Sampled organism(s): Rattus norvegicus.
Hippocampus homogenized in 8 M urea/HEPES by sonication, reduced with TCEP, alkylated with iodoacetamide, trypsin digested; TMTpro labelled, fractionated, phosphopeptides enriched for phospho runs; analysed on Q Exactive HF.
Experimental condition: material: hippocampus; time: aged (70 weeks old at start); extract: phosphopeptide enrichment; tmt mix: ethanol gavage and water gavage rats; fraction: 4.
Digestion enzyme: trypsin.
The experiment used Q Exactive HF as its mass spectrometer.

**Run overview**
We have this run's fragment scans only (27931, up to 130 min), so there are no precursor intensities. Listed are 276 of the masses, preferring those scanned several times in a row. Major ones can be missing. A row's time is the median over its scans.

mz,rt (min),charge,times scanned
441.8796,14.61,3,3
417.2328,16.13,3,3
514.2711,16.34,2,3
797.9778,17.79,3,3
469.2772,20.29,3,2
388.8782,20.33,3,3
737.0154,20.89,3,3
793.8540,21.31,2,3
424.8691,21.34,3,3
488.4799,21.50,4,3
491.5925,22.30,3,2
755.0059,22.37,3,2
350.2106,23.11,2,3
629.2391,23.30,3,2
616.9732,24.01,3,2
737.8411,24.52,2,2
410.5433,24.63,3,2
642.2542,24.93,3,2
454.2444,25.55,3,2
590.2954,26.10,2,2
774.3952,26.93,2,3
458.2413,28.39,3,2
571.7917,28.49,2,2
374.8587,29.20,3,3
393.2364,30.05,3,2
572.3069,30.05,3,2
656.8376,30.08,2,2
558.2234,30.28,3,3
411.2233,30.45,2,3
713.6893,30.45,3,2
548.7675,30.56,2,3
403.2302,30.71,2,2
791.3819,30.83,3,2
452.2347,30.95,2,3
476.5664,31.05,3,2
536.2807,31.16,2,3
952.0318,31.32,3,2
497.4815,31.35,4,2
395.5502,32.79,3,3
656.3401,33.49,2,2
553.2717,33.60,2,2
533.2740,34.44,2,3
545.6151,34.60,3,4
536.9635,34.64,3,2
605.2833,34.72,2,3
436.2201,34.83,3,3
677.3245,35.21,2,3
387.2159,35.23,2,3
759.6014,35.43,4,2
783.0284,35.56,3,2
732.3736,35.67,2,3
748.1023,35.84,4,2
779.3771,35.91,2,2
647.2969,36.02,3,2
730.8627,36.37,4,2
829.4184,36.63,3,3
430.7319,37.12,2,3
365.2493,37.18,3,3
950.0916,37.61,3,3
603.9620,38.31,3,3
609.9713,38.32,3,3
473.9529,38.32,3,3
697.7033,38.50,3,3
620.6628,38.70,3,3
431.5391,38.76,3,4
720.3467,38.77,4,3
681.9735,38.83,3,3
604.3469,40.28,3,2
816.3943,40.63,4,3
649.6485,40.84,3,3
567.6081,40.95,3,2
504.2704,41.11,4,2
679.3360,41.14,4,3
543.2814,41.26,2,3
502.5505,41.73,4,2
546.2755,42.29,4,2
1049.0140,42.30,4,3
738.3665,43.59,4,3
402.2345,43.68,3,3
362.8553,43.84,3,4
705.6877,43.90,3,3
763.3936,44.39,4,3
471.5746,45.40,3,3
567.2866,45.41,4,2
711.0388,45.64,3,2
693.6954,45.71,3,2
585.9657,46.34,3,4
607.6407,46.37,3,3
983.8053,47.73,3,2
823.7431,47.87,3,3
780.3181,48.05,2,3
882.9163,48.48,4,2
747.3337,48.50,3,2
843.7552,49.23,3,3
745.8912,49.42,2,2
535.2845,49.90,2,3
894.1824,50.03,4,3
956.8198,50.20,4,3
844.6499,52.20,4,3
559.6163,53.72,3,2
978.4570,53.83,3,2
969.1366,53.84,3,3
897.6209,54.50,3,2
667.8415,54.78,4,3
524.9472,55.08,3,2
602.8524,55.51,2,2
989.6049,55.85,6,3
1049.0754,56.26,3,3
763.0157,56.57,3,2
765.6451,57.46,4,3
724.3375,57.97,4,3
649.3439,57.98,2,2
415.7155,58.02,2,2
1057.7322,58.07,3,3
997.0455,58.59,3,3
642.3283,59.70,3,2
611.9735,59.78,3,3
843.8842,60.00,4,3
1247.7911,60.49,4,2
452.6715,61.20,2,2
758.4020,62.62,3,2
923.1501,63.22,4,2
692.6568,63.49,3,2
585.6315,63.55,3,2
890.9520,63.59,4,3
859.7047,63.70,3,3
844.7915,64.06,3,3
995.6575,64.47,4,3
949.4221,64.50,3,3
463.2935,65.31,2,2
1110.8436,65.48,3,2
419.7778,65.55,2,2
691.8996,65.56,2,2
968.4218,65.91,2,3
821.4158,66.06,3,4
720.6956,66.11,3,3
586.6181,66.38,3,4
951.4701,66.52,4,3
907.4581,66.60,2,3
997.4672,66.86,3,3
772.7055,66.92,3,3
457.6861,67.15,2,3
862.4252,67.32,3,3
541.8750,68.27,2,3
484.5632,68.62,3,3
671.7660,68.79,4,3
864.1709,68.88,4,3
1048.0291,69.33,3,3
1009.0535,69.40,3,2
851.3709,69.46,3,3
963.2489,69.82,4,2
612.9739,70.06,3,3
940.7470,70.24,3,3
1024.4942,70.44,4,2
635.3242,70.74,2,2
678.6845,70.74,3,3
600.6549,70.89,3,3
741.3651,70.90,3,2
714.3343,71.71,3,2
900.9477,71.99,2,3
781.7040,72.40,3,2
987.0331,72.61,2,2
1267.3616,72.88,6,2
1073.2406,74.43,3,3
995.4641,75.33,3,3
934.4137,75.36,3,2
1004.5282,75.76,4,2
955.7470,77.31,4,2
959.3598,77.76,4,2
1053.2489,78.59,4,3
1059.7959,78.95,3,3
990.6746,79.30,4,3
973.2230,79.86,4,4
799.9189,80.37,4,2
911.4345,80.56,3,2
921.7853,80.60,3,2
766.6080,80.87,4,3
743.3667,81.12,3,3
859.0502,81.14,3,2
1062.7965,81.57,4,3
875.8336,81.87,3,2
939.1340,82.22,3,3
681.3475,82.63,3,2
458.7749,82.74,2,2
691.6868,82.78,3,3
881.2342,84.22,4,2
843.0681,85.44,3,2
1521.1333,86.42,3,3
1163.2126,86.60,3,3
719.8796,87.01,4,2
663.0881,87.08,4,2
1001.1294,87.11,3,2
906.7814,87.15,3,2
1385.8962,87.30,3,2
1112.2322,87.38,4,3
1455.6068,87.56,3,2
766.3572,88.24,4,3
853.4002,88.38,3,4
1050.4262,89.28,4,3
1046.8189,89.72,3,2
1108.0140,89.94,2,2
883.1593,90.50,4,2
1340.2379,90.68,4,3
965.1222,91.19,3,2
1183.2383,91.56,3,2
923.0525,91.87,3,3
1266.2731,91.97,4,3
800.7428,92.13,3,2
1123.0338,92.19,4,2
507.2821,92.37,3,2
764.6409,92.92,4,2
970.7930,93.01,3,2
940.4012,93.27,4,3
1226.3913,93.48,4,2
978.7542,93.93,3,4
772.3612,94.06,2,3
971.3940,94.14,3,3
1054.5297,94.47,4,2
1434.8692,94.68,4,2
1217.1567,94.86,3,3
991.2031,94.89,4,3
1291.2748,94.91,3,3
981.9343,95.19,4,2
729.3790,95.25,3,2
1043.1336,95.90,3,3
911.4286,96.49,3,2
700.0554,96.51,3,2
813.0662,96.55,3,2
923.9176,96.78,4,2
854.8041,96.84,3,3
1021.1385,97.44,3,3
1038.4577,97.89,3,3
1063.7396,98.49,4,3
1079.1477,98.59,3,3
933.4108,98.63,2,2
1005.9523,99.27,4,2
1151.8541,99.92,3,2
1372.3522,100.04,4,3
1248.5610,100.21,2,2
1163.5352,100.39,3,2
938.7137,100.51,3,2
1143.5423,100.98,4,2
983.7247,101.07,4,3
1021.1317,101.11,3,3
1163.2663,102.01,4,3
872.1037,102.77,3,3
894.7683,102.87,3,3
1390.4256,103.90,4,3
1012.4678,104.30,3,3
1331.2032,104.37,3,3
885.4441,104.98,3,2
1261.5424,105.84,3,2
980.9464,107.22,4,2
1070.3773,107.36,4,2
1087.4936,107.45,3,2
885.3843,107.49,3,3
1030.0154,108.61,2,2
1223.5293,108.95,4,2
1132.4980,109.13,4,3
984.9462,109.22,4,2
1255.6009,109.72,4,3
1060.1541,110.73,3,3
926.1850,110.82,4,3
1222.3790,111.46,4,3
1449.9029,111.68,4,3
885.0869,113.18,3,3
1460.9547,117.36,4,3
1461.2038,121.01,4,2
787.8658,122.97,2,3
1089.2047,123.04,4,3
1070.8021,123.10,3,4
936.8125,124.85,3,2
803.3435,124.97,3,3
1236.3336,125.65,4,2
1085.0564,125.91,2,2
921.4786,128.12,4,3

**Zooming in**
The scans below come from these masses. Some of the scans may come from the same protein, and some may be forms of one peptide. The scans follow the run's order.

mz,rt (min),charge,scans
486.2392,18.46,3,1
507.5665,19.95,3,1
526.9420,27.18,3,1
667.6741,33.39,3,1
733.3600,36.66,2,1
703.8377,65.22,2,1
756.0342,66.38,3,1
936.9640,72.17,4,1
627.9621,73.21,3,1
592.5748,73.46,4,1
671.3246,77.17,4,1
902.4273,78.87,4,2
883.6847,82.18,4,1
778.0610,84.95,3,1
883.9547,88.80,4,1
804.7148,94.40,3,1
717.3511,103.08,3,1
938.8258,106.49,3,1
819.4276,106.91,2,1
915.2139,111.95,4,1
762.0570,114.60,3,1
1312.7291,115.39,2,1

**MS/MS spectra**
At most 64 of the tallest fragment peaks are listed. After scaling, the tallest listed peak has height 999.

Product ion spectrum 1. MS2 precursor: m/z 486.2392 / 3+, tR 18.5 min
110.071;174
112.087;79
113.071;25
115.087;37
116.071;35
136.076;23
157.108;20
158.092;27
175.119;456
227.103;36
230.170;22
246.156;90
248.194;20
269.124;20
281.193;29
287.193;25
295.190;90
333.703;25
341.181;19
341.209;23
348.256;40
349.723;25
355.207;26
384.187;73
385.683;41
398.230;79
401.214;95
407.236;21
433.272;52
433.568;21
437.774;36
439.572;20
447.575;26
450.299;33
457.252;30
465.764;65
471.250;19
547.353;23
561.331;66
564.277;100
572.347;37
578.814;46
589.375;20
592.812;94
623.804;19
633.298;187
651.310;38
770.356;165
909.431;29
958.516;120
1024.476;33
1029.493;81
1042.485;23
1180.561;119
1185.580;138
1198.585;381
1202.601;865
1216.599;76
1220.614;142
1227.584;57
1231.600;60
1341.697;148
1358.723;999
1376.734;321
Candidate sequences:
- (tmtpro)-QRHS(ph)YPER, near certain, 98%
Source protein: GTPase activating protein and VPS9 domains 1 (Gapvd1, A0A8I5Y674)
Peak labels: 175.119 (y1) | 401.214 (y3) | 564.277 (y4) | 433.272 (b1) | 589.375 (b2) | 295.190 (b2++) | 157.108 (y1-H2O) | 158.092 (y1-NH3) | 384.187 (y3-NH3) | 633.298 (y5-H3PO4) | 770.356 (y6-H3PO4) | 385.683 (y6-H3PO4++) | 572.347 (b2-NH3) | 355.207 (b3-NH3++) | 398.230 (b4-H3PO4++) | 958.516 (b5-H3PO4) | 592.812 (b7-H3PO4++) | 110.071 (imm. H) | 112.087 (imm. R-NH3) | 136.076 (imm. Y)

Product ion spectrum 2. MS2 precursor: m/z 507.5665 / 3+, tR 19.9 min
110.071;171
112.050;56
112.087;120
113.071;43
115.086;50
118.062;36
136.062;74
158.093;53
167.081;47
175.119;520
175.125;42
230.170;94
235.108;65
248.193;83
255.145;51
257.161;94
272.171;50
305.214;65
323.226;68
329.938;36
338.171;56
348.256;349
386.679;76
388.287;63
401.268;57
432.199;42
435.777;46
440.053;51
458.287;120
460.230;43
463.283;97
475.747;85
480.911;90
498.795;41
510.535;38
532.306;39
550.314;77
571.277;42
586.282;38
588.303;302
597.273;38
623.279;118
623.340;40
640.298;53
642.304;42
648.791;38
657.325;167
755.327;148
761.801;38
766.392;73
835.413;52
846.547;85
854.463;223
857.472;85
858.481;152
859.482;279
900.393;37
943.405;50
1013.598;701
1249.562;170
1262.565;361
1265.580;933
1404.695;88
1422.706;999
Candidate sequences:
- (tmtpro)-GTSTDS(ph)PC(cam)RR, near certain, 99%
Source protein: C-Jun-amino-terminal kinase-interacting protein 1 (Mapk8ip1, Q9R237)
Peak labels: 175.119 (y1) | 588.303 (y4) | 463.283 (b2) | 550.314 (b3) | 766.392 (b5) | 158.093 (y1-NH3) | 571.277 (y4-NH3) | 657.325 (y5-H3PO4) | 386.679 (y6-H3PO4++) | 532.306 (b3-H2O) | 835.413 (b6-H3PO4) | 112.087 (imm. R-NH3) | 305.214 (cleaved tag)

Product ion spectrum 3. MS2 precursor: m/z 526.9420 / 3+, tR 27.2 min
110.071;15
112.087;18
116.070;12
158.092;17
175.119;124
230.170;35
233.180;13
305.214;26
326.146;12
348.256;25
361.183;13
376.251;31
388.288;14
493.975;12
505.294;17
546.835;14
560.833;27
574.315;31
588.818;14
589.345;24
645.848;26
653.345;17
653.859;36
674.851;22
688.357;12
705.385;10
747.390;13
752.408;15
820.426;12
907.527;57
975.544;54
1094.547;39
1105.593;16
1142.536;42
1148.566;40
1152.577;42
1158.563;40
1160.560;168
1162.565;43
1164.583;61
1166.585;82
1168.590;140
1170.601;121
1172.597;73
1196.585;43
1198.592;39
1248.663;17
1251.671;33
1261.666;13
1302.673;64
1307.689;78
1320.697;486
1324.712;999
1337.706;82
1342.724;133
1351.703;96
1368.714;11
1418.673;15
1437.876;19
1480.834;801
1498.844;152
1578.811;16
Candidate sequences:
- (tmtpro)-AES(ph)GGK(tmtpro)GER, very likely, 90%
Source protein: Synaptic vesicle glycoprotein 2A (Sv2a, Q02563)
Peak labels: 175.119 (y1) | 361.183 (y3) | 907.527 (y6) | 376.251 (b1) | 505.294 (b2) | 158.092 (y1-NH3) | 1105.593 (y8-H3PO4) | 574.315 (b3-H3PO4) | 688.357 (b5-H3PO4) | 560.833 (b6-H3PO4++) | 589.345 (b7-H3PO4++) | 653.859 (b8-H3PO4++) | 348.256 (a1) | 1578.811 (parent) | 112.087 (imm. R-NH3) | 305.214 (cleaved tag)

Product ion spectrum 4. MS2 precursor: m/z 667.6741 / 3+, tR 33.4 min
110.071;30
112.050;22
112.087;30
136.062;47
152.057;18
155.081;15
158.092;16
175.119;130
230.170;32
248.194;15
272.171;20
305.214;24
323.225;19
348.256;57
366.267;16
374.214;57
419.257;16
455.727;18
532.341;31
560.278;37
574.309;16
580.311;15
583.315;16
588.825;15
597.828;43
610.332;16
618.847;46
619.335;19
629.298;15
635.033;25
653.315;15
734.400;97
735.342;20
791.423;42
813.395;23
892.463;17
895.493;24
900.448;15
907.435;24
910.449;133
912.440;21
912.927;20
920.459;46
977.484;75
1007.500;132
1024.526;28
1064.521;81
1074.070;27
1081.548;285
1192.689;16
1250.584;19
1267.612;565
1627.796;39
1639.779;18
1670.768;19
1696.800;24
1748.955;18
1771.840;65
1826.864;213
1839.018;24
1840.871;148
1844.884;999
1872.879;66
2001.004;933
Candidate sequences:
- (tmtpro)-GGLSDGEGPPGGRGEAQR, near certain, 99%
Source protein: Synaptic vesicle glycoprotein 2A (Sv2a, Q02563)
Peak labels: 175.119 (y1) | 374.214 (y3) | 560.278 (y5) | 1024.526 (y10) | 1081.548 (y11) | 1267.612 (y13) | 735.342 (y15++) | 1639.779 (y17) | 419.257 (b2) | 532.341 (b3) | 734.400 (b5) | 791.423 (b6) | 920.459 (b7) | 977.484 (b8) | 1627.796 (b15) | 158.092 (y1-NH3) | 813.395 (y8-NH3) | 910.449 (y9-NH3) | 455.727 (y9-NH3++) | 1007.500 (y10-NH3) | 1064.521 (y11-NH3) | 1250.584 (y13-NH3) | 892.463 (a7) | 2001.004 (parent) | 155.081 (int(GP)) | 112.087 (imm. R-NH3) | 305.214 (cleaved tag)

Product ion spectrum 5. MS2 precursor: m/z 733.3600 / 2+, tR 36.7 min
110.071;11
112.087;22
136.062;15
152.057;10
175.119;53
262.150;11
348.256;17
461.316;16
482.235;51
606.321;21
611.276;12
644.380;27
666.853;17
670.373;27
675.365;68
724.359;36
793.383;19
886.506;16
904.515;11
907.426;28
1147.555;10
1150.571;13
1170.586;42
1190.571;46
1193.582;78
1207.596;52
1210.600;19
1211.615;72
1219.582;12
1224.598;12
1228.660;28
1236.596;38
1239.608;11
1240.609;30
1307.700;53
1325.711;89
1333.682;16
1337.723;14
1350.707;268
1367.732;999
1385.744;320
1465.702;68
Candidate sequences:
- (tmtpro)-RNS(ph)LEGYSR, very likely, 90%
Source protein: RNA binding motif protein 15B (Rbm15b, A0ABK0LX55)
Peak labels: 175.119 (y1) | 262.150 (y2) | 482.235 (y4) | 611.276 (y5) | 724.359 (y6) | 461.316 (b1) | 793.383 (y7-H3PO4) | 907.426 (y8-H3PO4) | 644.380 (b3-H3PO4) | 886.506 (b5-H3PO4) | 1465.702 (parent) | 112.087 (imm. R-NH3)

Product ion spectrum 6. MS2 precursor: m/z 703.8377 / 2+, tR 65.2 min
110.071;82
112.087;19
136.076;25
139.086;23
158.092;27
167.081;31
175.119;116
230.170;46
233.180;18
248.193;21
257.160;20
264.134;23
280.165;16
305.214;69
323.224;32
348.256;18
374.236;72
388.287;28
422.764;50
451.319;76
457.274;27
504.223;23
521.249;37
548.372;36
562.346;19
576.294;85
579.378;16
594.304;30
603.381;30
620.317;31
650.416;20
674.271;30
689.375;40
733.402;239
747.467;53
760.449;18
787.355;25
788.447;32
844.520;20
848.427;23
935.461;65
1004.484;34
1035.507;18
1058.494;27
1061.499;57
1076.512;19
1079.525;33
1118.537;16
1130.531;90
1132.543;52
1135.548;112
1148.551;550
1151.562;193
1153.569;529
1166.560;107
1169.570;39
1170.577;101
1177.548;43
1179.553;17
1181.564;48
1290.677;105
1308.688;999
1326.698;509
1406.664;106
Candidate sequences:
- (tmtpro)-S(ph)SDIVSC(cam)VR, very likely, 90%
Source protein: GTPase activating protein and VPS9 domains 1 (Gapvd1, A0A8I5Y674)
Peak labels: 175.119 (y1) | 521.249 (y4) | 620.317 (y5) | 733.402 (y6) | 848.427 (y7) | 935.461 (y8) | 674.271 (b3) | 787.355 (b4) | 158.092 (y1-NH3) | 257.160 (y2-NH3) | 504.223 (y4-NH3) | 576.294 (b3-H3PO4) | 689.375 (b4-H3PO4) | 788.447 (b5-H3PO4) | 1035.507 (b7-H3PO4) | 1406.664 (parent) | 112.087 (imm. R-NH3) | 305.214 (cleaved tag)

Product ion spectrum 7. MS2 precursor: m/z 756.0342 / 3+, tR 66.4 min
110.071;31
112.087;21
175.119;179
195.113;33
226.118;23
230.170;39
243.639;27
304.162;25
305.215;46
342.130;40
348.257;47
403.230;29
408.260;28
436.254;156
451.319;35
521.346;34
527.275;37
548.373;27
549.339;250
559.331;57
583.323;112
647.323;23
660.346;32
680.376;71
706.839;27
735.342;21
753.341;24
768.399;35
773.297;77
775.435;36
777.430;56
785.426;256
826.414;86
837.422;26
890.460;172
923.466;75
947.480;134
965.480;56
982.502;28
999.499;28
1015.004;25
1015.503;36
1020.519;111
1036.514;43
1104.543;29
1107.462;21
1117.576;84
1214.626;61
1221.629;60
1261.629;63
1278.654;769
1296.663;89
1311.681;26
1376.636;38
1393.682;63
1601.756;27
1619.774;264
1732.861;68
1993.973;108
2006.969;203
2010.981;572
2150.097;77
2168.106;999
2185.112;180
Candidate sequences:
- (tmtpro)-MIPEDGPAAQS(ph)PERVER, near certain, 99%
Source protein: 2-oxoglutarate dehydrogenase-like, mitochondrial (Ogdhl, D3ZQD3)
Peak labels: 175.119 (y1) | 304.162 (y2) | 403.230 (y3) | 559.331 (y4) | 785.426 (y6) | 1376.636 (y12) | 436.254 (b1) | 549.339 (b2) | 775.435 (b4) | 890.460 (b5) | 947.480 (b6) | 768.399 (y6-NH3) | 982.502 (y8-H3PO4) | 527.275 (y9-H3PO4++) | 1221.629 (y11-H3PO4) | 1278.654 (y12-H3PO4) | 1393.682 (y13-H3PO4) | 1619.774 (y15-H3PO4) | 1732.861 (y16-H3PO4) | 1296.663 (b10-H2O) | 408.260 (a1) | 521.346 (a2) | 226.118 (int(GPA)) | 342.130 (int(PED)) | 112.087 (imm. R-NH3) | 305.215 (cleaved tag)

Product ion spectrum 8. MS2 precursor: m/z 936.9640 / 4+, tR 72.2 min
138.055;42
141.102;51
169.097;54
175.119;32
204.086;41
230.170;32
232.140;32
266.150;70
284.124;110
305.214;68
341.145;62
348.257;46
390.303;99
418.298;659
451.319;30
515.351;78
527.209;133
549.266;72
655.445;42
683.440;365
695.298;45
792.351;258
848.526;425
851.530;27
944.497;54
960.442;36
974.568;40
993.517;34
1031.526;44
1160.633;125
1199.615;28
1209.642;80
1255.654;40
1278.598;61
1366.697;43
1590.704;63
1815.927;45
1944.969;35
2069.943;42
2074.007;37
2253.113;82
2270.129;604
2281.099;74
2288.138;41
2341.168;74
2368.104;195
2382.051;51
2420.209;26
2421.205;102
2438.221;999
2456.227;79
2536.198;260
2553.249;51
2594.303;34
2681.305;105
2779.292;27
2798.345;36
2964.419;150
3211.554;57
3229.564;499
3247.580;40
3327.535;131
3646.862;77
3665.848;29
Candidate sequences:
- (tmtpro)-LPPAPADGADPAPVEESEARPDGEGS(ph)PSK(tmtpro)GR, near certain, 99%
Source protein: Breakpoint cluster region protein (Bcr, F1LXF1)
Peak labels: 175.119 (y1) | 232.140 (y2) | 848.526 (y5) | 2368.104 (y19) | 2536.198 (y21) | 2779.292 (y24) | 3327.535 (y30) | 418.298 (b1) | 515.351 (b2) | 683.440 (b4) | 851.530 (b6) | 1209.642 (b10) | 974.568 (y7-H3PO4) | 1160.633 (y9-H3PO4) | 1815.927 (y15-H3PO4) | 1944.969 (y16-H3PO4) | 2074.007 (y17-H3PO4) | 2270.129 (y19-H3PO4) | 2341.168 (y20-H3PO4) | 2438.221 (y21-H3PO4) | 2553.249 (y22-H3PO4) | 2681.305 (y24-H3PO4) | 2964.419 (y27-H3PO4) | 3229.564 (y30-H3PO4) | 390.303 (a1) | 655.445 (a4) | 141.102 (int(PA-CO)) | 169.097 (int(PA)) | 266.150 (int(PPA)) | 284.124 (int(PAD)) | 341.145 (int(PADG)) | 527.209 (int(PADGAD)) | 549.266 (int(PPAPAD)) | 305.214 (cleaved tag)

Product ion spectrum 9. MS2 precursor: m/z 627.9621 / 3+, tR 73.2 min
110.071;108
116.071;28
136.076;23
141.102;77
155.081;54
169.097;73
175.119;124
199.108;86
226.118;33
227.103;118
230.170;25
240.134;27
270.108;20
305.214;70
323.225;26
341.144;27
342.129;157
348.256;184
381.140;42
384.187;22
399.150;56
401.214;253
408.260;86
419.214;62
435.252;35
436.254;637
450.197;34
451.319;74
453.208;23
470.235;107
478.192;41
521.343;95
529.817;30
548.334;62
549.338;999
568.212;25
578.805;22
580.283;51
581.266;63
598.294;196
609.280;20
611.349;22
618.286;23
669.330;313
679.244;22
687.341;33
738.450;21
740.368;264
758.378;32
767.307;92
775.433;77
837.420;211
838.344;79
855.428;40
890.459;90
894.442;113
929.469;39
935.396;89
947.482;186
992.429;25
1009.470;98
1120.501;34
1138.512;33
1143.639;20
Against scan 7, this peptide measures about 384.22 Da lighter. Shared peaks include that scan's b1, b2, b4, b5, b6 and y1. Shifted by that mass: scan 7's y6 to 401.214 (y3 here).
Candidate sequences:
- (tmtpro)-MIPEDGPAAQS(ph)PER, near certain, 99%
Source protein: 2-oxoglutarate dehydrogenase-like, mitochondrial (Ogdhl, D3ZQD3)
Peak labels: 175.119 (y1) | 401.214 (y3) | 568.212 (y4) | 767.307 (y6) | 838.344 (y7) | 935.396 (y8) | 436.254 (b1) | 549.338 (b2) | 775.433 (b4) | 890.459 (b5) | 947.482 (b6) | 384.187 (y3-NH3) | 470.235 (y4-H3PO4) | 598.294 (y5-H3PO4) | 679.244 (y5-NH3) | 669.330 (y6-H3PO4) | 740.368 (y7-H3PO4) | 837.420 (y8-H3PO4) | 419.214 (y8-H3PO4++) | 894.442 (y9-H3PO4) | 1009.470 (y10-H3PO4) | 1138.512 (y11-H3PO4) | 618.286 (y12-H3PO4++) | 929.469 (b6-H2O) | 408.260 (a1) | 521.343 (a2) | 141.102 (int(PA-CO)) | 155.081 (int(GP)) | 169.097 (int(PA)) | 199.108 (int(PE-CO)) | 226.118 (int(GPA)) | 227.103 (int(PE)) | 240.134 (int(PAA)) | 270.108 (int(DGP)) | 341.144 (int(DGPA)) | 342.129 (int(PED)) | 399.150 (int(PEDG)) | 305.214 (cleaved tag)

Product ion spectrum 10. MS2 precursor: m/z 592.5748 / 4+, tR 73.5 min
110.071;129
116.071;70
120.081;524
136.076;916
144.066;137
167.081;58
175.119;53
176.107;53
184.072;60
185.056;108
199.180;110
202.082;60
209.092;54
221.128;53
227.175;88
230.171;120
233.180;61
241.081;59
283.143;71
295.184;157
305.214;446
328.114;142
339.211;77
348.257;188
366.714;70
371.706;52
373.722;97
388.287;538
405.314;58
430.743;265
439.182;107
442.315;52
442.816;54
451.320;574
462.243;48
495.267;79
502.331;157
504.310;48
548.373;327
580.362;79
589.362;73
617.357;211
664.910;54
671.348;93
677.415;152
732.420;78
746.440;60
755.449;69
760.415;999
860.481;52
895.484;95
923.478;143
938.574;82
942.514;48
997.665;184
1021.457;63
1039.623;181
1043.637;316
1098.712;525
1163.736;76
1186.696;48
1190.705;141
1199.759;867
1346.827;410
Candidate sequences:
- (ac)-TDS(ph)K(tmtpro)YFTTNK(tmtpro)K(tmtpro), very likely, 90%
- (ac)-T(ph)DSK(tmtpro)YFTTNK(tmtpro)K(tmtpro), long shot, 5%
The peaks do not settle the modification site.
Source protein: AP-2 complex subunit beta (Ap2b1, P62944)
Peak labels under the best match: 451.320 (y1) | 442.315 (y2++) | 997.665 (y3) | 1098.712 (y4) | 1199.759 (y5) | 1346.827 (y6) | 755.449 (y7++) | 144.066 (b1) | 1021.457 (b5) | 664.910 (y6-H2O++) | 746.440 (y7-H2O++) | 241.081 (b2-H2O) | 328.114 (b3-H3PO4) | 760.415 (b4-H3PO4) | 923.478 (b5-H3PO4) | 462.243 (b5-H3PO4++) | 116.071 (a1) | 120.081 (imm. F) | 136.076 (imm. Y) | 305.214 (cleaved tag) | 442.816 (y2++ 13C)

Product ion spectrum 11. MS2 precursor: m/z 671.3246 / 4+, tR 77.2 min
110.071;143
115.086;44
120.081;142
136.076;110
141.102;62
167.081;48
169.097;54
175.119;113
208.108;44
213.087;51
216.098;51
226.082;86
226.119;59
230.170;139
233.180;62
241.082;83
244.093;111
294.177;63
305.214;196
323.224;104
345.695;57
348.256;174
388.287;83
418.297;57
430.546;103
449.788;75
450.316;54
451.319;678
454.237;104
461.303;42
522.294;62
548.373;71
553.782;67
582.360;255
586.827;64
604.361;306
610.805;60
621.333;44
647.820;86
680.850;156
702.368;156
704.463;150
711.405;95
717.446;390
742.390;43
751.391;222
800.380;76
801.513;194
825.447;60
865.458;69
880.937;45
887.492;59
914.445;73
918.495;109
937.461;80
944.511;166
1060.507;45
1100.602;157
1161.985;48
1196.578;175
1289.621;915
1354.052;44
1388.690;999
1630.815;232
Candidate sequences:
- (tmtpro)-NRDVEMGNS(ph)VIEENEMK(tmtpro), near certain, 99%
Source protein: Excitatory amino acid transporter 1 (Slc1a3, P24942)
Peak labels: 451.319 (y1) | 582.360 (y2) | 711.405 (y3) | 825.447 (y4) | 345.695 (b3++) | 918.495 (b5) | 553.782 (b7++) | 610.805 (b8++) | 800.380 (b11++) | 937.461 (y5-NH3) | 1289.621 (b9-H3PO4) | 1388.690 (b10-H3PO4) | 751.391 (b11-H3PO4++) | 1630.815 (b12-H3PO4) | 216.098 (int(EN-CO)) | 226.082 (int(EN-H2O)) | 244.093 (int(EN)) | 305.214 (cleaved tag)

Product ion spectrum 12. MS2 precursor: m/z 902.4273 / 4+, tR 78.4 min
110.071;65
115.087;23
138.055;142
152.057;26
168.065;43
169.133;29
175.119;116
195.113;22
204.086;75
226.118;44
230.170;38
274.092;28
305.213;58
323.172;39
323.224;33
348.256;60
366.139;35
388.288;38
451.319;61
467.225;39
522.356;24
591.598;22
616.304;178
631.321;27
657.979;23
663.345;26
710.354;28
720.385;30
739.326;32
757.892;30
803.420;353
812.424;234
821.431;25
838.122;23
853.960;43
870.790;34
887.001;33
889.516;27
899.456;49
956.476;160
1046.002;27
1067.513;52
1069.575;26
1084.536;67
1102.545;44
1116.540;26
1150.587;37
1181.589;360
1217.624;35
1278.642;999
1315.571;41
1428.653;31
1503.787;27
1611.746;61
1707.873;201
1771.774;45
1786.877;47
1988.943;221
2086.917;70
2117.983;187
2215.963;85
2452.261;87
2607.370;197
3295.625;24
Candidate sequences:
- (tmtpro)-TGEQT(ph)PPHEHIC(cam)LSDELPPQGSPVPTQDR, very likely, 95%
Source protein: C-Jun-amino-terminal kinase-interacting protein 1 (Mapk8ip1, Q9R237)
Peak labels: 175.119 (y1) | 616.304 (y5) | 812.424 (y7) | 899.456 (y8) | 956.476 (y9) | 1084.536 (y10) | 1181.589 (y11) | 1278.642 (y12) | 720.385 (b4) | 1611.746 (b11) | 1771.774 (b12) | 2086.917 (b15) | 2215.963 (b16) | 739.326 (b16+++) | 1067.513 (y10-NH3) | 1046.002 (y19-H2O++) | 803.420 (b5-H3PO4) | 1786.877 (b13-H3PO4) | 1988.943 (b15-H3PO4) | 2117.983 (b16-H3PO4) | 195.113 (int(PP)) | 226.118 (int(PQ)) | 323.172 (int(PPQ)) | 467.225 (int(PPQGS)) | 110.071 (imm. H) | 305.213 (cleaved tag)

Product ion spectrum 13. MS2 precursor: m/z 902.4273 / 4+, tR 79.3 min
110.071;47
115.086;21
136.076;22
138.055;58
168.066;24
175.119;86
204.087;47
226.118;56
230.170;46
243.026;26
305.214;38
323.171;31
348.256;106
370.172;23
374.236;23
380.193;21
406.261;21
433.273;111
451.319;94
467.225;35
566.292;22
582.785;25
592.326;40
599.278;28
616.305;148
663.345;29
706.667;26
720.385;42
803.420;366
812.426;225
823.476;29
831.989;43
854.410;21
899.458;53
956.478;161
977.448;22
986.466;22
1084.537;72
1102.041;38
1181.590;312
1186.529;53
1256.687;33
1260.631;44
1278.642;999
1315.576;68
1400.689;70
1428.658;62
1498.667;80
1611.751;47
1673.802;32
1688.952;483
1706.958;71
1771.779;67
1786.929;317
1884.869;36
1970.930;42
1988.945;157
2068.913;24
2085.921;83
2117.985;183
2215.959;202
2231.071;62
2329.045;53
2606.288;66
The same precursor as scan 12. Recurring here: that scan's y1, y5, y7, y8, y9, y10, y11 and y12.
Candidate sequences:
- (tmtpro)-TGEQT(ph)PPHEHIC(cam)LSDELPPQGSPVPTQDR, near certain, 99%
Source protein: C-Jun-amino-terminal kinase-interacting protein 1 (Mapk8ip1, Q9R237)
Peak labels: 175.119 (y1) | 616.305 (y5) | 812.426 (y7) | 899.458 (y8) | 956.478 (y9) | 1084.537 (y10) | 1181.590 (y11) | 1278.642 (y12) | 406.261 (b1) | 592.326 (b3) | 720.385 (b4) | 1498.667 (b10) | 1611.751 (b11) | 1771.779 (b12) | 1884.869 (b13) | 2215.959 (b16) | 2329.045 (b17) | 599.278 (y5-NH3) | 582.785 (y11-NH3++) | 1260.631 (y12-H2O) | 803.420 (b5-H3PO4) | 1400.689 (b10-H3PO4) | 1673.802 (b12-H3PO4) | 977.448 (b14-H2O++) | 1988.945 (b15-H3PO4) | 2068.913 (b15-H2O) | 2117.985 (b16-H3PO4) | 2231.071 (b17-H3PO4) | 226.118 (int(PQ)) | 323.171 (int(PPQ)) | 370.172 (int(PQGS)) | 380.193 (int(EHI)) | 467.225 (int(PPQGS)) | 566.292 (int(PQGSPV)) | 110.071 (imm. H) | 305.214 (cleaved tag)

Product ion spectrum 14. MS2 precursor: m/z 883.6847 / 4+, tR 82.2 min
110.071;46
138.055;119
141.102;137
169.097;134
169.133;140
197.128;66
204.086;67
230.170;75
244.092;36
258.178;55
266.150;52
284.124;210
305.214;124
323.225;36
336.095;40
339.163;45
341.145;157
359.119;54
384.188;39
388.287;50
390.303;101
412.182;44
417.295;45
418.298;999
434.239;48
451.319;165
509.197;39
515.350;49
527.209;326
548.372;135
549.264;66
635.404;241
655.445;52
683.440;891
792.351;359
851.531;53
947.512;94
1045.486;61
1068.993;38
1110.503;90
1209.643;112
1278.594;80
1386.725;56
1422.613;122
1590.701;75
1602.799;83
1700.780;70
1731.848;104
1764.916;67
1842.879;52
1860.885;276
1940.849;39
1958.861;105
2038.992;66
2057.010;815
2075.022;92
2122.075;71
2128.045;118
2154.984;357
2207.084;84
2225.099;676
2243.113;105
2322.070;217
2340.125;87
Against scan 8, this peptide measures about 213.12 Da lighter. Recurring here: scan 8's b1, b2, b4, b6 and b10. Shifted by that mass: scan 8's y5 to 635.404 (y3 here), y19 to 2154.984 (y17 here).
Candidate sequences:
- (tmtpro)-LPPAPADGADPAPVEESEARPDGEGS(ph)PSK(tmtpro), very likely, 95%
Source protein: Breakpoint cluster region protein (Bcr, F1LXF1)
Peak labels: 451.319 (y1) | 635.404 (y3) | 1045.486 (y7) | 1700.780 (y13) | 1958.861 (y15) | 2154.984 (y17) | 418.298 (b1) | 515.350 (b2) | 683.440 (b4) | 851.531 (b6) | 1209.643 (b10) | 947.512 (y7-H3PO4) | 1386.725 (y11-H3PO4) | 1602.799 (y13-H3PO4) | 1731.848 (y14-H3PO4) | 1860.885 (y15-H3PO4) | 1940.849 (y15-H2O) | 2057.010 (y17-H3PO4) | 1068.993 (y17-H2O++) | 2128.045 (y18-H3PO4) | 2225.099 (y19-H3PO4) | 2340.125 (y20-H3PO4) | 390.303 (a1) | 655.445 (a4) | 141.102 (int(PA-CO)) | 169.097 (int(PA)) | 169.133 (int(PV-CO)) | 197.128 (int(PV)) | 244.092 (int(ADG)) | 266.150 (int(PPA)) | 284.124 (int(PAD)) | 341.145 (int(PADG)) | 359.119 (int(DGAD)) | 412.182 (int(PADGA)) | 434.239 (int(PPAPA)) | 527.209 (int(PADGAD)) | 549.264 (int(PPAPAD)) | 305.214 (cleaved tag)

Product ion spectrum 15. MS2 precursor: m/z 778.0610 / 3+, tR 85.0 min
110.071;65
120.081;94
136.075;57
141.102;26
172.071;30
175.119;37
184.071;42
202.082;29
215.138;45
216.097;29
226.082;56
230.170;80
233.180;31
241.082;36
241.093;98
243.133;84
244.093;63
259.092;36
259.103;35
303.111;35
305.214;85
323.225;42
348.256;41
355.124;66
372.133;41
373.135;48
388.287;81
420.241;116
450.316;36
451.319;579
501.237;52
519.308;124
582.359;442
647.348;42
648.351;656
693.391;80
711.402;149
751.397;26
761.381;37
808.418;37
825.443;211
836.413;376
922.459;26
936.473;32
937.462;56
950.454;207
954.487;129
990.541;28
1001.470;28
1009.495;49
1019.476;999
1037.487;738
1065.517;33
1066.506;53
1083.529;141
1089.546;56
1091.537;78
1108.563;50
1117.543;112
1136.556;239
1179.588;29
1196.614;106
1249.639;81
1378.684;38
Relative to scan 11, this peptide measures about 350.11 Da lighter. The peaks in common include scan 11's y1, y2, y3 and y4.
Candidate sequences:
- (tmtpro)-DVEMGNSVIEENEMK(tmtpro), near certain, 99%
Source protein: Excitatory amino acid transporter 1 (Slc1a3, P24942)
Peak labels: 451.319 (y1) | 582.359 (y2) | 711.402 (y3) | 825.443 (y4) | 954.487 (y5) | 1083.529 (y6) | 1196.614 (y7) | 420.241 (b1) | 519.308 (b2) | 648.351 (b3) | 836.413 (b5) | 950.454 (b6) | 1037.487 (b7) | 1136.556 (b8) | 1249.639 (b9) | 1378.684 (b10) | 693.391 (y3-H2O) | 808.418 (y4-NH3) | 936.473 (y5-H2O) | 937.462 (y5-NH3) | 1065.517 (y6-H2O) | 1066.506 (y6-NH3) | 1179.588 (y7-NH3) | 761.381 (b4-H2O) | 1019.476 (b7-H2O) | 922.459 (a6) | 1009.495 (a7) | 1108.563 (a8) | 172.071 (int(GN)) | 184.071 (int(NS-H2O)) | 202.082 (int(NS)) | 215.138 (int(IE-CO)) | 216.097 (int(EN-CO)) | 226.082 (int(EN-H2O)) | 241.082 (int(EE-H2O)) | 241.093 (int(GNS-H2O)) | 243.133 (int(IE)) | 244.093 (int(EN)) | 259.092 (int(EE)) | 259.103 (int(GNS)) | 303.111 (int(MGN)) | 355.124 (int(EEN-H2O)) | 373.135 (int(EEN)) | 305.214 (cleaved tag)

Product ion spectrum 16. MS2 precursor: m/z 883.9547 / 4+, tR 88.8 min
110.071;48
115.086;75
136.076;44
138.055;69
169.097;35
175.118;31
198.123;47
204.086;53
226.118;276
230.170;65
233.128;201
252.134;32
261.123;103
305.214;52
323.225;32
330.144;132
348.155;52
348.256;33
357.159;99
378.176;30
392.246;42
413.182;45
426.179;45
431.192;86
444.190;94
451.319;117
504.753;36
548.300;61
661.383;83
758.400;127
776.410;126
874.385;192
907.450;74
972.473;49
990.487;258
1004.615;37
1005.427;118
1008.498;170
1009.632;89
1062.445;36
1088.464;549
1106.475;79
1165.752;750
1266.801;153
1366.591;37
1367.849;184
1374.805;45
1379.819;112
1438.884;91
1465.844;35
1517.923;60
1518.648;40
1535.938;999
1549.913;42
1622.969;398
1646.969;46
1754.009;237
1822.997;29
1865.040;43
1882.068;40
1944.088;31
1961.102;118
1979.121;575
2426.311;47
Candidate sequences:
- (tmtpro)-SSS(ph)LDMTPYSTPQMSPATTPANK(tmtpro)K(tmtpro), toss-up, 50%
- (tmtpro)-SS(ph)SLDMTPYSTPQMSPATTPANK(tmtpro)K(tmtpro), toss-up, 45%
The peaks do not settle the modification site.
Source protein: GTPase activating protein and VPS9 domains 1 (Gapvd1, A0A8I5Y674)
Peak labels under the best match: 451.319 (y1) | 1165.752 (y5) | 1266.801 (y6) | 1367.849 (y7) | 1438.884 (y8) | 1535.938 (y9) | 1622.969 (y10) | 1754.009 (y11) | 1882.068 (y12) | 1979.121 (y13) | 392.246 (b1) | 874.385 (b5) | 1005.427 (b6) | 1106.475 (b7) | 1366.591 (b9) | 1517.923 (y9-H2O) | 1865.040 (y12-NH3) | 1961.102 (y13-H2O) | 548.300 (b3-H3PO4) | 661.383 (b4-H3PO4) | 776.410 (b5-H3PO4) | 907.450 (b6-H3PO4) | 1008.498 (b7-H3PO4) | 1088.464 (b7-H2O) | 169.097 (int(PA)) | 198.123 (int(PQ-CO)) | 226.118 (int(PQ)) | 233.128 (int(PY-CO)) | 261.123 (int(PY)) | 330.144 (int(PYS-H2O)) | 348.155 (int(PYS)) | 357.159 (int(PQM)) | 444.190 (int(PQMS)) | 136.076 (imm. Y) | 305.214 (cleaved tag)

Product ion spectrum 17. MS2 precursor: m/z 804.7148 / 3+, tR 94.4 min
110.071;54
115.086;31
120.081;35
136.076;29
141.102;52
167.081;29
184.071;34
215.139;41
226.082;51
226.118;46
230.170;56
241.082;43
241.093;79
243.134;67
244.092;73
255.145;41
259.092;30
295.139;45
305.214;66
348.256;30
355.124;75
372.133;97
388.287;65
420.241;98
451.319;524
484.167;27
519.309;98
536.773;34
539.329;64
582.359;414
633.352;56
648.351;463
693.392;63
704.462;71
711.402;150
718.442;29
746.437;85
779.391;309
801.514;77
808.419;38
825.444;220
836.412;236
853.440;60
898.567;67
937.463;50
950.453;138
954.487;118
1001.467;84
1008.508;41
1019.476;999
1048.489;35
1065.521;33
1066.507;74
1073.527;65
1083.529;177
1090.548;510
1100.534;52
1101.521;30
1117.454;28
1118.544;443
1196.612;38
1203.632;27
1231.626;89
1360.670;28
Compared with scan 15, this peptide measures about 79.96 Da heavier. The peaks in common include that scan's b6, y1, y2, y3, y4, y5, y6 and y7. Shifted by that mass: that scan's b7 to 1117.454.
Candidate sequences:
- (tmtpro)-DVEMGNS(ph)VIEENEMK(tmtpro), near certain, 99%
Source protein: Excitatory amino acid transporter 1 (Slc1a3, P24942)
Peak labels: 451.319 (y1) | 582.359 (y2) | 711.402 (y3) | 825.444 (y4) | 954.487 (y5) | 1083.529 (y6) | 1196.612 (y7) | 420.241 (b1) | 519.309 (b2) | 648.351 (b3) | 779.391 (b4) | 836.412 (b5) | 950.453 (b6) | 1117.454 (b7) | 693.392 (y3-H2O) | 808.419 (y4-NH3) | 937.463 (y5-NH3) | 1065.521 (y6-H2O) | 1066.507 (y6-NH3) | 1019.476 (b7-H3PO4) | 1118.544 (b8-H3PO4) | 1231.626 (b9-H3PO4) | 1360.670 (b10-H3PO4) | 215.139 (int(IE-CO)) | 226.082 (int(EN-H2O)) | 241.082 (int(EE-H2O)) | 243.134 (int(IE)) | 244.092 (int(EN)) | 259.092 (int(EE)) | 305.214 (cleaved tag)

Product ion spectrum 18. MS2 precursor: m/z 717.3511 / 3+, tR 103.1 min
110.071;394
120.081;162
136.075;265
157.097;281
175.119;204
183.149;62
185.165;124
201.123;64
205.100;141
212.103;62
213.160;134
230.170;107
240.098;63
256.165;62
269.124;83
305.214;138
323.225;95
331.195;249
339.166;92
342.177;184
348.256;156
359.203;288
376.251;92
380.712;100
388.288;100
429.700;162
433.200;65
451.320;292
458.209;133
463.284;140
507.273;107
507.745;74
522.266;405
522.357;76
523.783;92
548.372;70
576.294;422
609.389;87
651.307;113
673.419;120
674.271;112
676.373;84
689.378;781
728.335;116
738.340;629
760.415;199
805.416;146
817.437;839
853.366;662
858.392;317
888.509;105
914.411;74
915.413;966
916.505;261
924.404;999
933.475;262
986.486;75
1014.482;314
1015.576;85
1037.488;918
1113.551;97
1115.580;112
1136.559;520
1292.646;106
Candidate sequences:
- (tmtpro)-SDS(ph)LAGVVIADSEYPSR, near certain, 98%
Source protein: Synaptobrevin homolog YKT6 (Ykt6, Q5EGY4)
Peak labels: 175.119 (y1) | 359.203 (y3) | 522.266 (y4) | 651.307 (y5) | 738.340 (y6) | 853.366 (y7) | 924.404 (y8) | 1037.488 (y9) | 1136.559 (y10) | 1292.646 (y12) | 507.273 (b2) | 674.271 (b3) | 858.392 (b5) | 915.413 (b6) | 1014.482 (b7) | 1113.551 (b8) | 342.177 (y3-NH3) | 576.294 (b3-H3PO4) | 689.378 (b4-H3PO4) | 760.415 (b5-H3PO4) | 817.437 (b6-H3PO4) | 916.505 (b7-H3PO4) | 1015.576 (b8-H3PO4) | 986.486 (a7) | 157.097 (int(GV)) | 185.165 (int(VI-CO)) | 213.160 (int(VI)) | 256.165 (int(GVV)) | 136.075 (imm. Y) | 305.214 (cleaved tag)

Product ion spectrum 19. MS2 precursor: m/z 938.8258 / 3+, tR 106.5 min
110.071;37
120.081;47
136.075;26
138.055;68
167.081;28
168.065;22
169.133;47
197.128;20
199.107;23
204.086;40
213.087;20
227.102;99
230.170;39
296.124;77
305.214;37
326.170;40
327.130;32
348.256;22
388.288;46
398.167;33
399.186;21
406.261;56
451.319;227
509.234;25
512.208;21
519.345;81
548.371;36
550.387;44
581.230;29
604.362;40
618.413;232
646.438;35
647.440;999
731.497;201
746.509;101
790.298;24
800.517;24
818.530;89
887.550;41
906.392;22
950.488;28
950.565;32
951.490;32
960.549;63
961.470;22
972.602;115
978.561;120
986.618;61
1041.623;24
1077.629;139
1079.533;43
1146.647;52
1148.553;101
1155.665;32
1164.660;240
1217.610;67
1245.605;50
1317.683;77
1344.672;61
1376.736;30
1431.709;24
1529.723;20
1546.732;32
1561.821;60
Candidate sequences:
- (tmtpro)-TLVLSC(cam)VSPDNANS(ph)PEVPVK(tmtpro), near certain, 99%
Source protein: Plexin-A4 (Plxna4, D3ZES7)
Peak labels: 451.319 (y1) | 550.387 (y2) | 647.440 (y3) | 746.509 (y4) | 972.602 (y6) | 1148.553 (y18++) | 406.261 (b1) | 519.345 (b2) | 618.413 (b3) | 731.497 (b4) | 818.530 (b5) | 978.561 (b6) | 1077.629 (b7) | 1164.660 (b8) | 1376.736 (b10) | 1561.821 (b12) | 1041.623 (y7-H3PO4) | 1155.665 (y8-H3PO4) | 800.517 (b5-H2O) | 960.549 (b6-H2O) | 1146.647 (b8-H2O) | 950.565 (a6) | 169.133 (int(VP-CO)) | 197.128 (int(VP)) | 199.107 (int(PE-CO)) | 213.087 (int(PD)) | 227.102 (int(PE)) | 326.170 (int(PEV)) | 327.130 (int(PDN)) | 398.167 (int(PDNA)) | 399.186 (int(VSPD)) | 512.208 (int(PDNAN)) | 305.214 (cleaved tag)

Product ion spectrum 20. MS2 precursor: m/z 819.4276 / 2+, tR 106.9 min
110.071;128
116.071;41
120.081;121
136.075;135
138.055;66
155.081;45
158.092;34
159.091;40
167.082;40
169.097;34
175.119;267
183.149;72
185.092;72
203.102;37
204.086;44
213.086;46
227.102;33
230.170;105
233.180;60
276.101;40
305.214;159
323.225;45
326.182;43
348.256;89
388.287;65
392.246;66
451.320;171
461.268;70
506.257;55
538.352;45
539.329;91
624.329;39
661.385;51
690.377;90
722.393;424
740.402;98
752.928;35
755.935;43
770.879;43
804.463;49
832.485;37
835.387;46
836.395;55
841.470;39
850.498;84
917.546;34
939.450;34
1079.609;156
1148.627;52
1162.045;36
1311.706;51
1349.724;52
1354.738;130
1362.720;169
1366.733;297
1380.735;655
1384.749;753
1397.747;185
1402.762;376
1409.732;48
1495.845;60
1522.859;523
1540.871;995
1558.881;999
Candidate sequences:
- (tmtpro)-SS(ph)YLLAITTER, very likely, 90%
Source protein: Rho GTPase activating protein 23 (Arhgap23, F1M2D4)
Peak labels: 175.119 (y1) | 506.257 (y4) | 690.377 (y6) | 1079.609 (y9) | 392.246 (b1) | 835.387 (b4) | 158.092 (y1-NH3) | 1148.627 (y10-H3PO4) | 461.268 (b2-H3PO4) | 624.329 (b3-H3PO4) | 850.498 (b5-H3PO4) | 136.075 (imm. Y) | 305.214 (cleaved tag)

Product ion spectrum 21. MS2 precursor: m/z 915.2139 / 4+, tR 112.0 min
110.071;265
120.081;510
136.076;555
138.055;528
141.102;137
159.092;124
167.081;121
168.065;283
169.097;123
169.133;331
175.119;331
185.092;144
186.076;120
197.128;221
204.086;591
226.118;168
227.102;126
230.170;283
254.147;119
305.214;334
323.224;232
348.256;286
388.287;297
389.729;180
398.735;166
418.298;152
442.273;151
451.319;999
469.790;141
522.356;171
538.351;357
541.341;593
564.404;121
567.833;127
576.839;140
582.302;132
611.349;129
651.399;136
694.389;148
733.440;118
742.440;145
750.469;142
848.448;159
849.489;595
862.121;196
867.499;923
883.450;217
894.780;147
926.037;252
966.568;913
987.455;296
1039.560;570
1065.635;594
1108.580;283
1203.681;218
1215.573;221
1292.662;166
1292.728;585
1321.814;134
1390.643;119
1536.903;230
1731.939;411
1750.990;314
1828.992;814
Candidate sequences:
- (tmtpro)-HVPASAVVSSAMNSAPVLGTSPSS(ph)PTFTFALSR, likely, 70%
- (tmtpro)-HVPASAVVSS(ph)AMNSAPVLGTSPSSPTFTFALSR, long shot, 5%
- (tmtpro)-HVPASAVVS(ph)SAMNSAPVLGTSPSSPTFTFALSR, long shot, 5%
The peaks do not settle the modification site.
Source protein: Rho GTPase activating protein 23 (Arhgap23, F1M2D4)
Peak labels under the best match: 175.119 (y1) | 694.389 (y6) | 1039.560 (y9) | 1390.643 (y12) | 442.273 (b1) | 541.341 (b2) | 398.735 (b5++) | 867.499 (b6) | 966.568 (b7) | 1065.635 (b8) | 576.839 (b9++) | 1108.580 (y10-H3PO4) | 1292.662 (y12-H3PO4) | 389.729 (b5-H2O++) | 849.489 (b6-H2O) | 567.833 (b9-H2O++) | 611.349 (b10-H2O++) | 1292.728 (b11-H2O) | 848.448 (b15-H2O++) | 141.102 (int(PA-CO)) | 167.081 (int(SP-H2O)) | 169.097 (int(PA)) | 169.133 (int(VP-CO)) | 185.092 (int(SP)) | 197.128 (int(VP)) | 110.071 (imm. H) | 120.081 (imm. F) | 305.214 (cleaved tag)

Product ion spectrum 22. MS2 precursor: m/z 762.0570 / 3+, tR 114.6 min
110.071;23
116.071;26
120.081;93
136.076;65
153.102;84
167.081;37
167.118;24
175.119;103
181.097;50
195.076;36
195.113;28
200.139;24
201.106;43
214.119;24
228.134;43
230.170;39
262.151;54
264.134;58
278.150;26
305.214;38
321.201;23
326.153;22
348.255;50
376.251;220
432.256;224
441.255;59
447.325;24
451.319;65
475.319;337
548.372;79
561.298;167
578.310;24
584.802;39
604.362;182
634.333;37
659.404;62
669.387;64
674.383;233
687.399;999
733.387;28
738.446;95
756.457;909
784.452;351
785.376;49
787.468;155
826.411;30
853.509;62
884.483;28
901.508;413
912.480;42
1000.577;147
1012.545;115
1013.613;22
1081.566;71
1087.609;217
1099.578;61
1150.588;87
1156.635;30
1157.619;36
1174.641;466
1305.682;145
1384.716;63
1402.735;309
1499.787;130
Candidate sequences:
- (tmtpro)-AVET(ph)PPMSSVNLLEGLSR, near certain, 99%
Source protein: GTPase activating protein and VPS9 domains 1 (Gapvd1, A0A8I5Y674)
Peak labels: 175.119 (y1) | 262.151 (y2) | 432.256 (y4) | 561.298 (y5) | 674.383 (y6) | 787.468 (y7) | 901.508 (y8) | 1000.577 (y9) | 1087.609 (y10) | 1174.641 (y11) | 1305.682 (y12) | 1402.735 (y13) | 1499.787 (y14) | 376.251 (b1) | 475.319 (b2) | 604.362 (b3) | 785.376 (b4) | 884.483 (y8-NH3) | 1156.635 (y11-H2O) | 1157.619 (y11-NH3) | 1384.716 (y13-H2O) | 687.399 (b4-H3PO4) | 784.452 (b5-H3PO4) | 1012.545 (b7-H3PO4) | 1099.578 (b8-H3PO4) | 348.255 (a1) | 447.325 (a2) | 167.118 (int(PP-CO)) | 195.113 (int(PP)) | 200.139 (int(NL-CO)) | 214.119 (int(VN)) | 228.134 (int(NL)) | 326.153 (int(PPM)) | 305.214 (cleaved tag)

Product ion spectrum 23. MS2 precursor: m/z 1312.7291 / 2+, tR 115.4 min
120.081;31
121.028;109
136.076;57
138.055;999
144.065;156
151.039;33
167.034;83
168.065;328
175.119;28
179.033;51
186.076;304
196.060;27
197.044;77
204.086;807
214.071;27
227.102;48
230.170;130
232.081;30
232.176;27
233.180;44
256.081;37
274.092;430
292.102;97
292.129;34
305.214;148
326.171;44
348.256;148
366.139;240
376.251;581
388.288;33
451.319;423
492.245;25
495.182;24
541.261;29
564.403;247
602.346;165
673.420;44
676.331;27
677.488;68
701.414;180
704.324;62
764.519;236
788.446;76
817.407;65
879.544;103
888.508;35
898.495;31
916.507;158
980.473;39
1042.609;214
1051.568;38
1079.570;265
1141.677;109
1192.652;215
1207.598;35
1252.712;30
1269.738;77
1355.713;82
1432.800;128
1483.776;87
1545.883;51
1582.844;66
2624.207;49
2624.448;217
Candidate sequences:
- (tmtpro)-APEVSQYIYQVYDSILK(tmtpro), near certain, 99%
Source protein: AP-2 complex subunit beta (Ap2b1, P62944)
Peak labels: 451.319 (y1) | 564.403 (y2) | 677.488 (y3) | 764.519 (y4) | 879.544 (y5) | 1042.609 (y6) | 1141.677 (y7) | 1269.738 (y8) | 1432.800 (y9) | 1545.883 (y10) | 376.251 (b1) | 602.346 (b3) | 701.414 (b4) | 788.446 (b5) | 916.507 (b6) | 1079.570 (b7) | 1192.652 (b8) | 1355.713 (b9) | 1483.776 (b10) | 1582.844 (b11) | 1252.712 (y8-NH3) | 898.495 (b6-H2O) | 348.256 (a1) | 673.420 (a4) | 888.508 (a6) | 1051.568 (a7) | 2624.448 (parent) | 227.102 (int(PE)) | 292.129 (int(QY)) | 326.171 (int(PEV)) | 492.245 (int(SQYI)) | 541.261 (int(PEVSQ)) | 704.324 (int(PEVSQY)) | 136.076 (imm. Y) | 305.214 (cleaved tag)

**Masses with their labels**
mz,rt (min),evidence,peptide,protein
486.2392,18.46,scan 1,(tmtpro)-QRHS(ph)YPER,Gapvd1
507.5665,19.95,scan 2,(tmtpro)-GTSTDS(ph)PC(cam)RR,Mapk8ip1
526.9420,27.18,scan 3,(tmtpro)-AES(ph)GGK(tmtpro)GER,Sv2a
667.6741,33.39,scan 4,(tmtpro)-GGLSDGEGPPGGRGEAQR,Sv2a
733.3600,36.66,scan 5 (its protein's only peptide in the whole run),(tmtpro)-RNS(ph)LEGYSR,Rbm15b (rests on one peptide)
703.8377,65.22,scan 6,(tmtpro)-S(ph)SDIVSC(cam)VR,Gapvd1
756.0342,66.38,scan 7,(tmtpro)-MIPEDGPAAQS(ph)PERVER,Ogdhl
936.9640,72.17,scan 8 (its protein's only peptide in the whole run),(tmtpro)-LPPAPADGADPAPVEESEARPDGEGS(ph)PSK(tmtpro)GR,Bcr (rests on one peptide)
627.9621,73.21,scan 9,(tmtpro)-MIPEDGPAAQS(ph)PER,Ogdhl
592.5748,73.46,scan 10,(ac)-TDS(ph)K(tmtpro)YFTTNK(tmtpro)K(tmtpro) (site uncertain),Ap2b1
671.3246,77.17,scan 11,(tmtpro)-NRDVEMGNS(ph)VIEENEMK(tmtpro),Slc1a3
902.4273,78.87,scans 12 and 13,(tmtpro)-TGEQT(ph)PPHEHIC(cam)LSDELPPQGSPVPTQDR,Mapk8ip1
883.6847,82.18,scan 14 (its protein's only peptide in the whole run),(tmtpro)-LPPAPADGADPAPVEESEARPDGEGS(ph)PSK(tmtpro),Bcr (rests on one peptide)
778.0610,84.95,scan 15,(tmtpro)-DVEMGNSVIEENEMK(tmtpro),Slc1a3
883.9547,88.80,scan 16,(tmtpro)-SSS(ph)LDMTPYSTPQMSPATTPANK(tmtpro)K(tmtpro) (site uncertain),Gapvd1
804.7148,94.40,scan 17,(tmtpro)-DVEMGNS(ph)VIEENEMK(tmtpro),Slc1a3
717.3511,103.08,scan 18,(tmtpro)-SDS(ph)LAGVVIADSEYPSR,Ykt6
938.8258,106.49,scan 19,(tmtpro)-TLVLSC(cam)VSPDNANS(ph)PEVPVK(tmtpro),Plxna4
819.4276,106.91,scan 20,(tmtpro)-SS(ph)YLLAITTER,Arhgap23
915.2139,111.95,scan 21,(tmtpro)-HVPASAVVSSAMNSAPVLGTSPSS(ph)PTFTFALSR (site uncertain),Arhgap23
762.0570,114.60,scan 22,(tmtpro)-AVET(ph)PPMSSVNLLEGLSR,Gapvd1
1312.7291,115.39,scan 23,(tmtpro)-APEVSQYIYQVYDSILK(tmtpro),Ap2b1

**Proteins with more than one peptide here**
- Scans 1, 6, 16 and 22: 4 peptides of GTPase activating protein and VPS9 domains 1 (Gapvd1, A0A8I5Y674). These scans cover residues 387-404, 452-475, 916-923 and 929-937 of its 1457 residues.
- Scans 2, 12 and 13: 2 peptides of C-Jun-amino-terminal kinase-interacting protein 1 (Mapk8ip1, Q9R237). These scans cover residues 198-236 of its 708 residues.
- Scans 3 and 4: 2 peptides of Synaptic vesicle glycoprotein 2A (Sv2a, Q02563). These scans cover residues 104-112 and 124-141 of its 742 residues.
- Scans 7 and 9: 2 peptides of 2-oxoglutarate dehydrogenase-like, mitochondrial (Ogdhl, D3ZQD3). These scans cover residues 870-886 of its 1010 residues.
- Scans 8 and 14: 2 peptides of Breakpoint cluster region protein (Bcr, F1LXF1). These scans cover residues 97-127 of its 1270 residues.
- Scans 10 and 23: 2 peptides of AP-2 complex subunit beta (Ap2b1, P62944). These scans cover residues 2-12 and 920-936 of its 937 residues.
- Scans 11, 15 and 17: 2 peptides of Excitatory amino acid transporter 1 (Slc1a3, P24942). These scans cover residues 504-520 of its 543 residues.
- Scans 20 and 21: 2 peptides of Rho GTPase activating protein 23 (Arhgap23, F1M2D4). These scans cover residues 590-622 and 637-647 of its 1505 residues.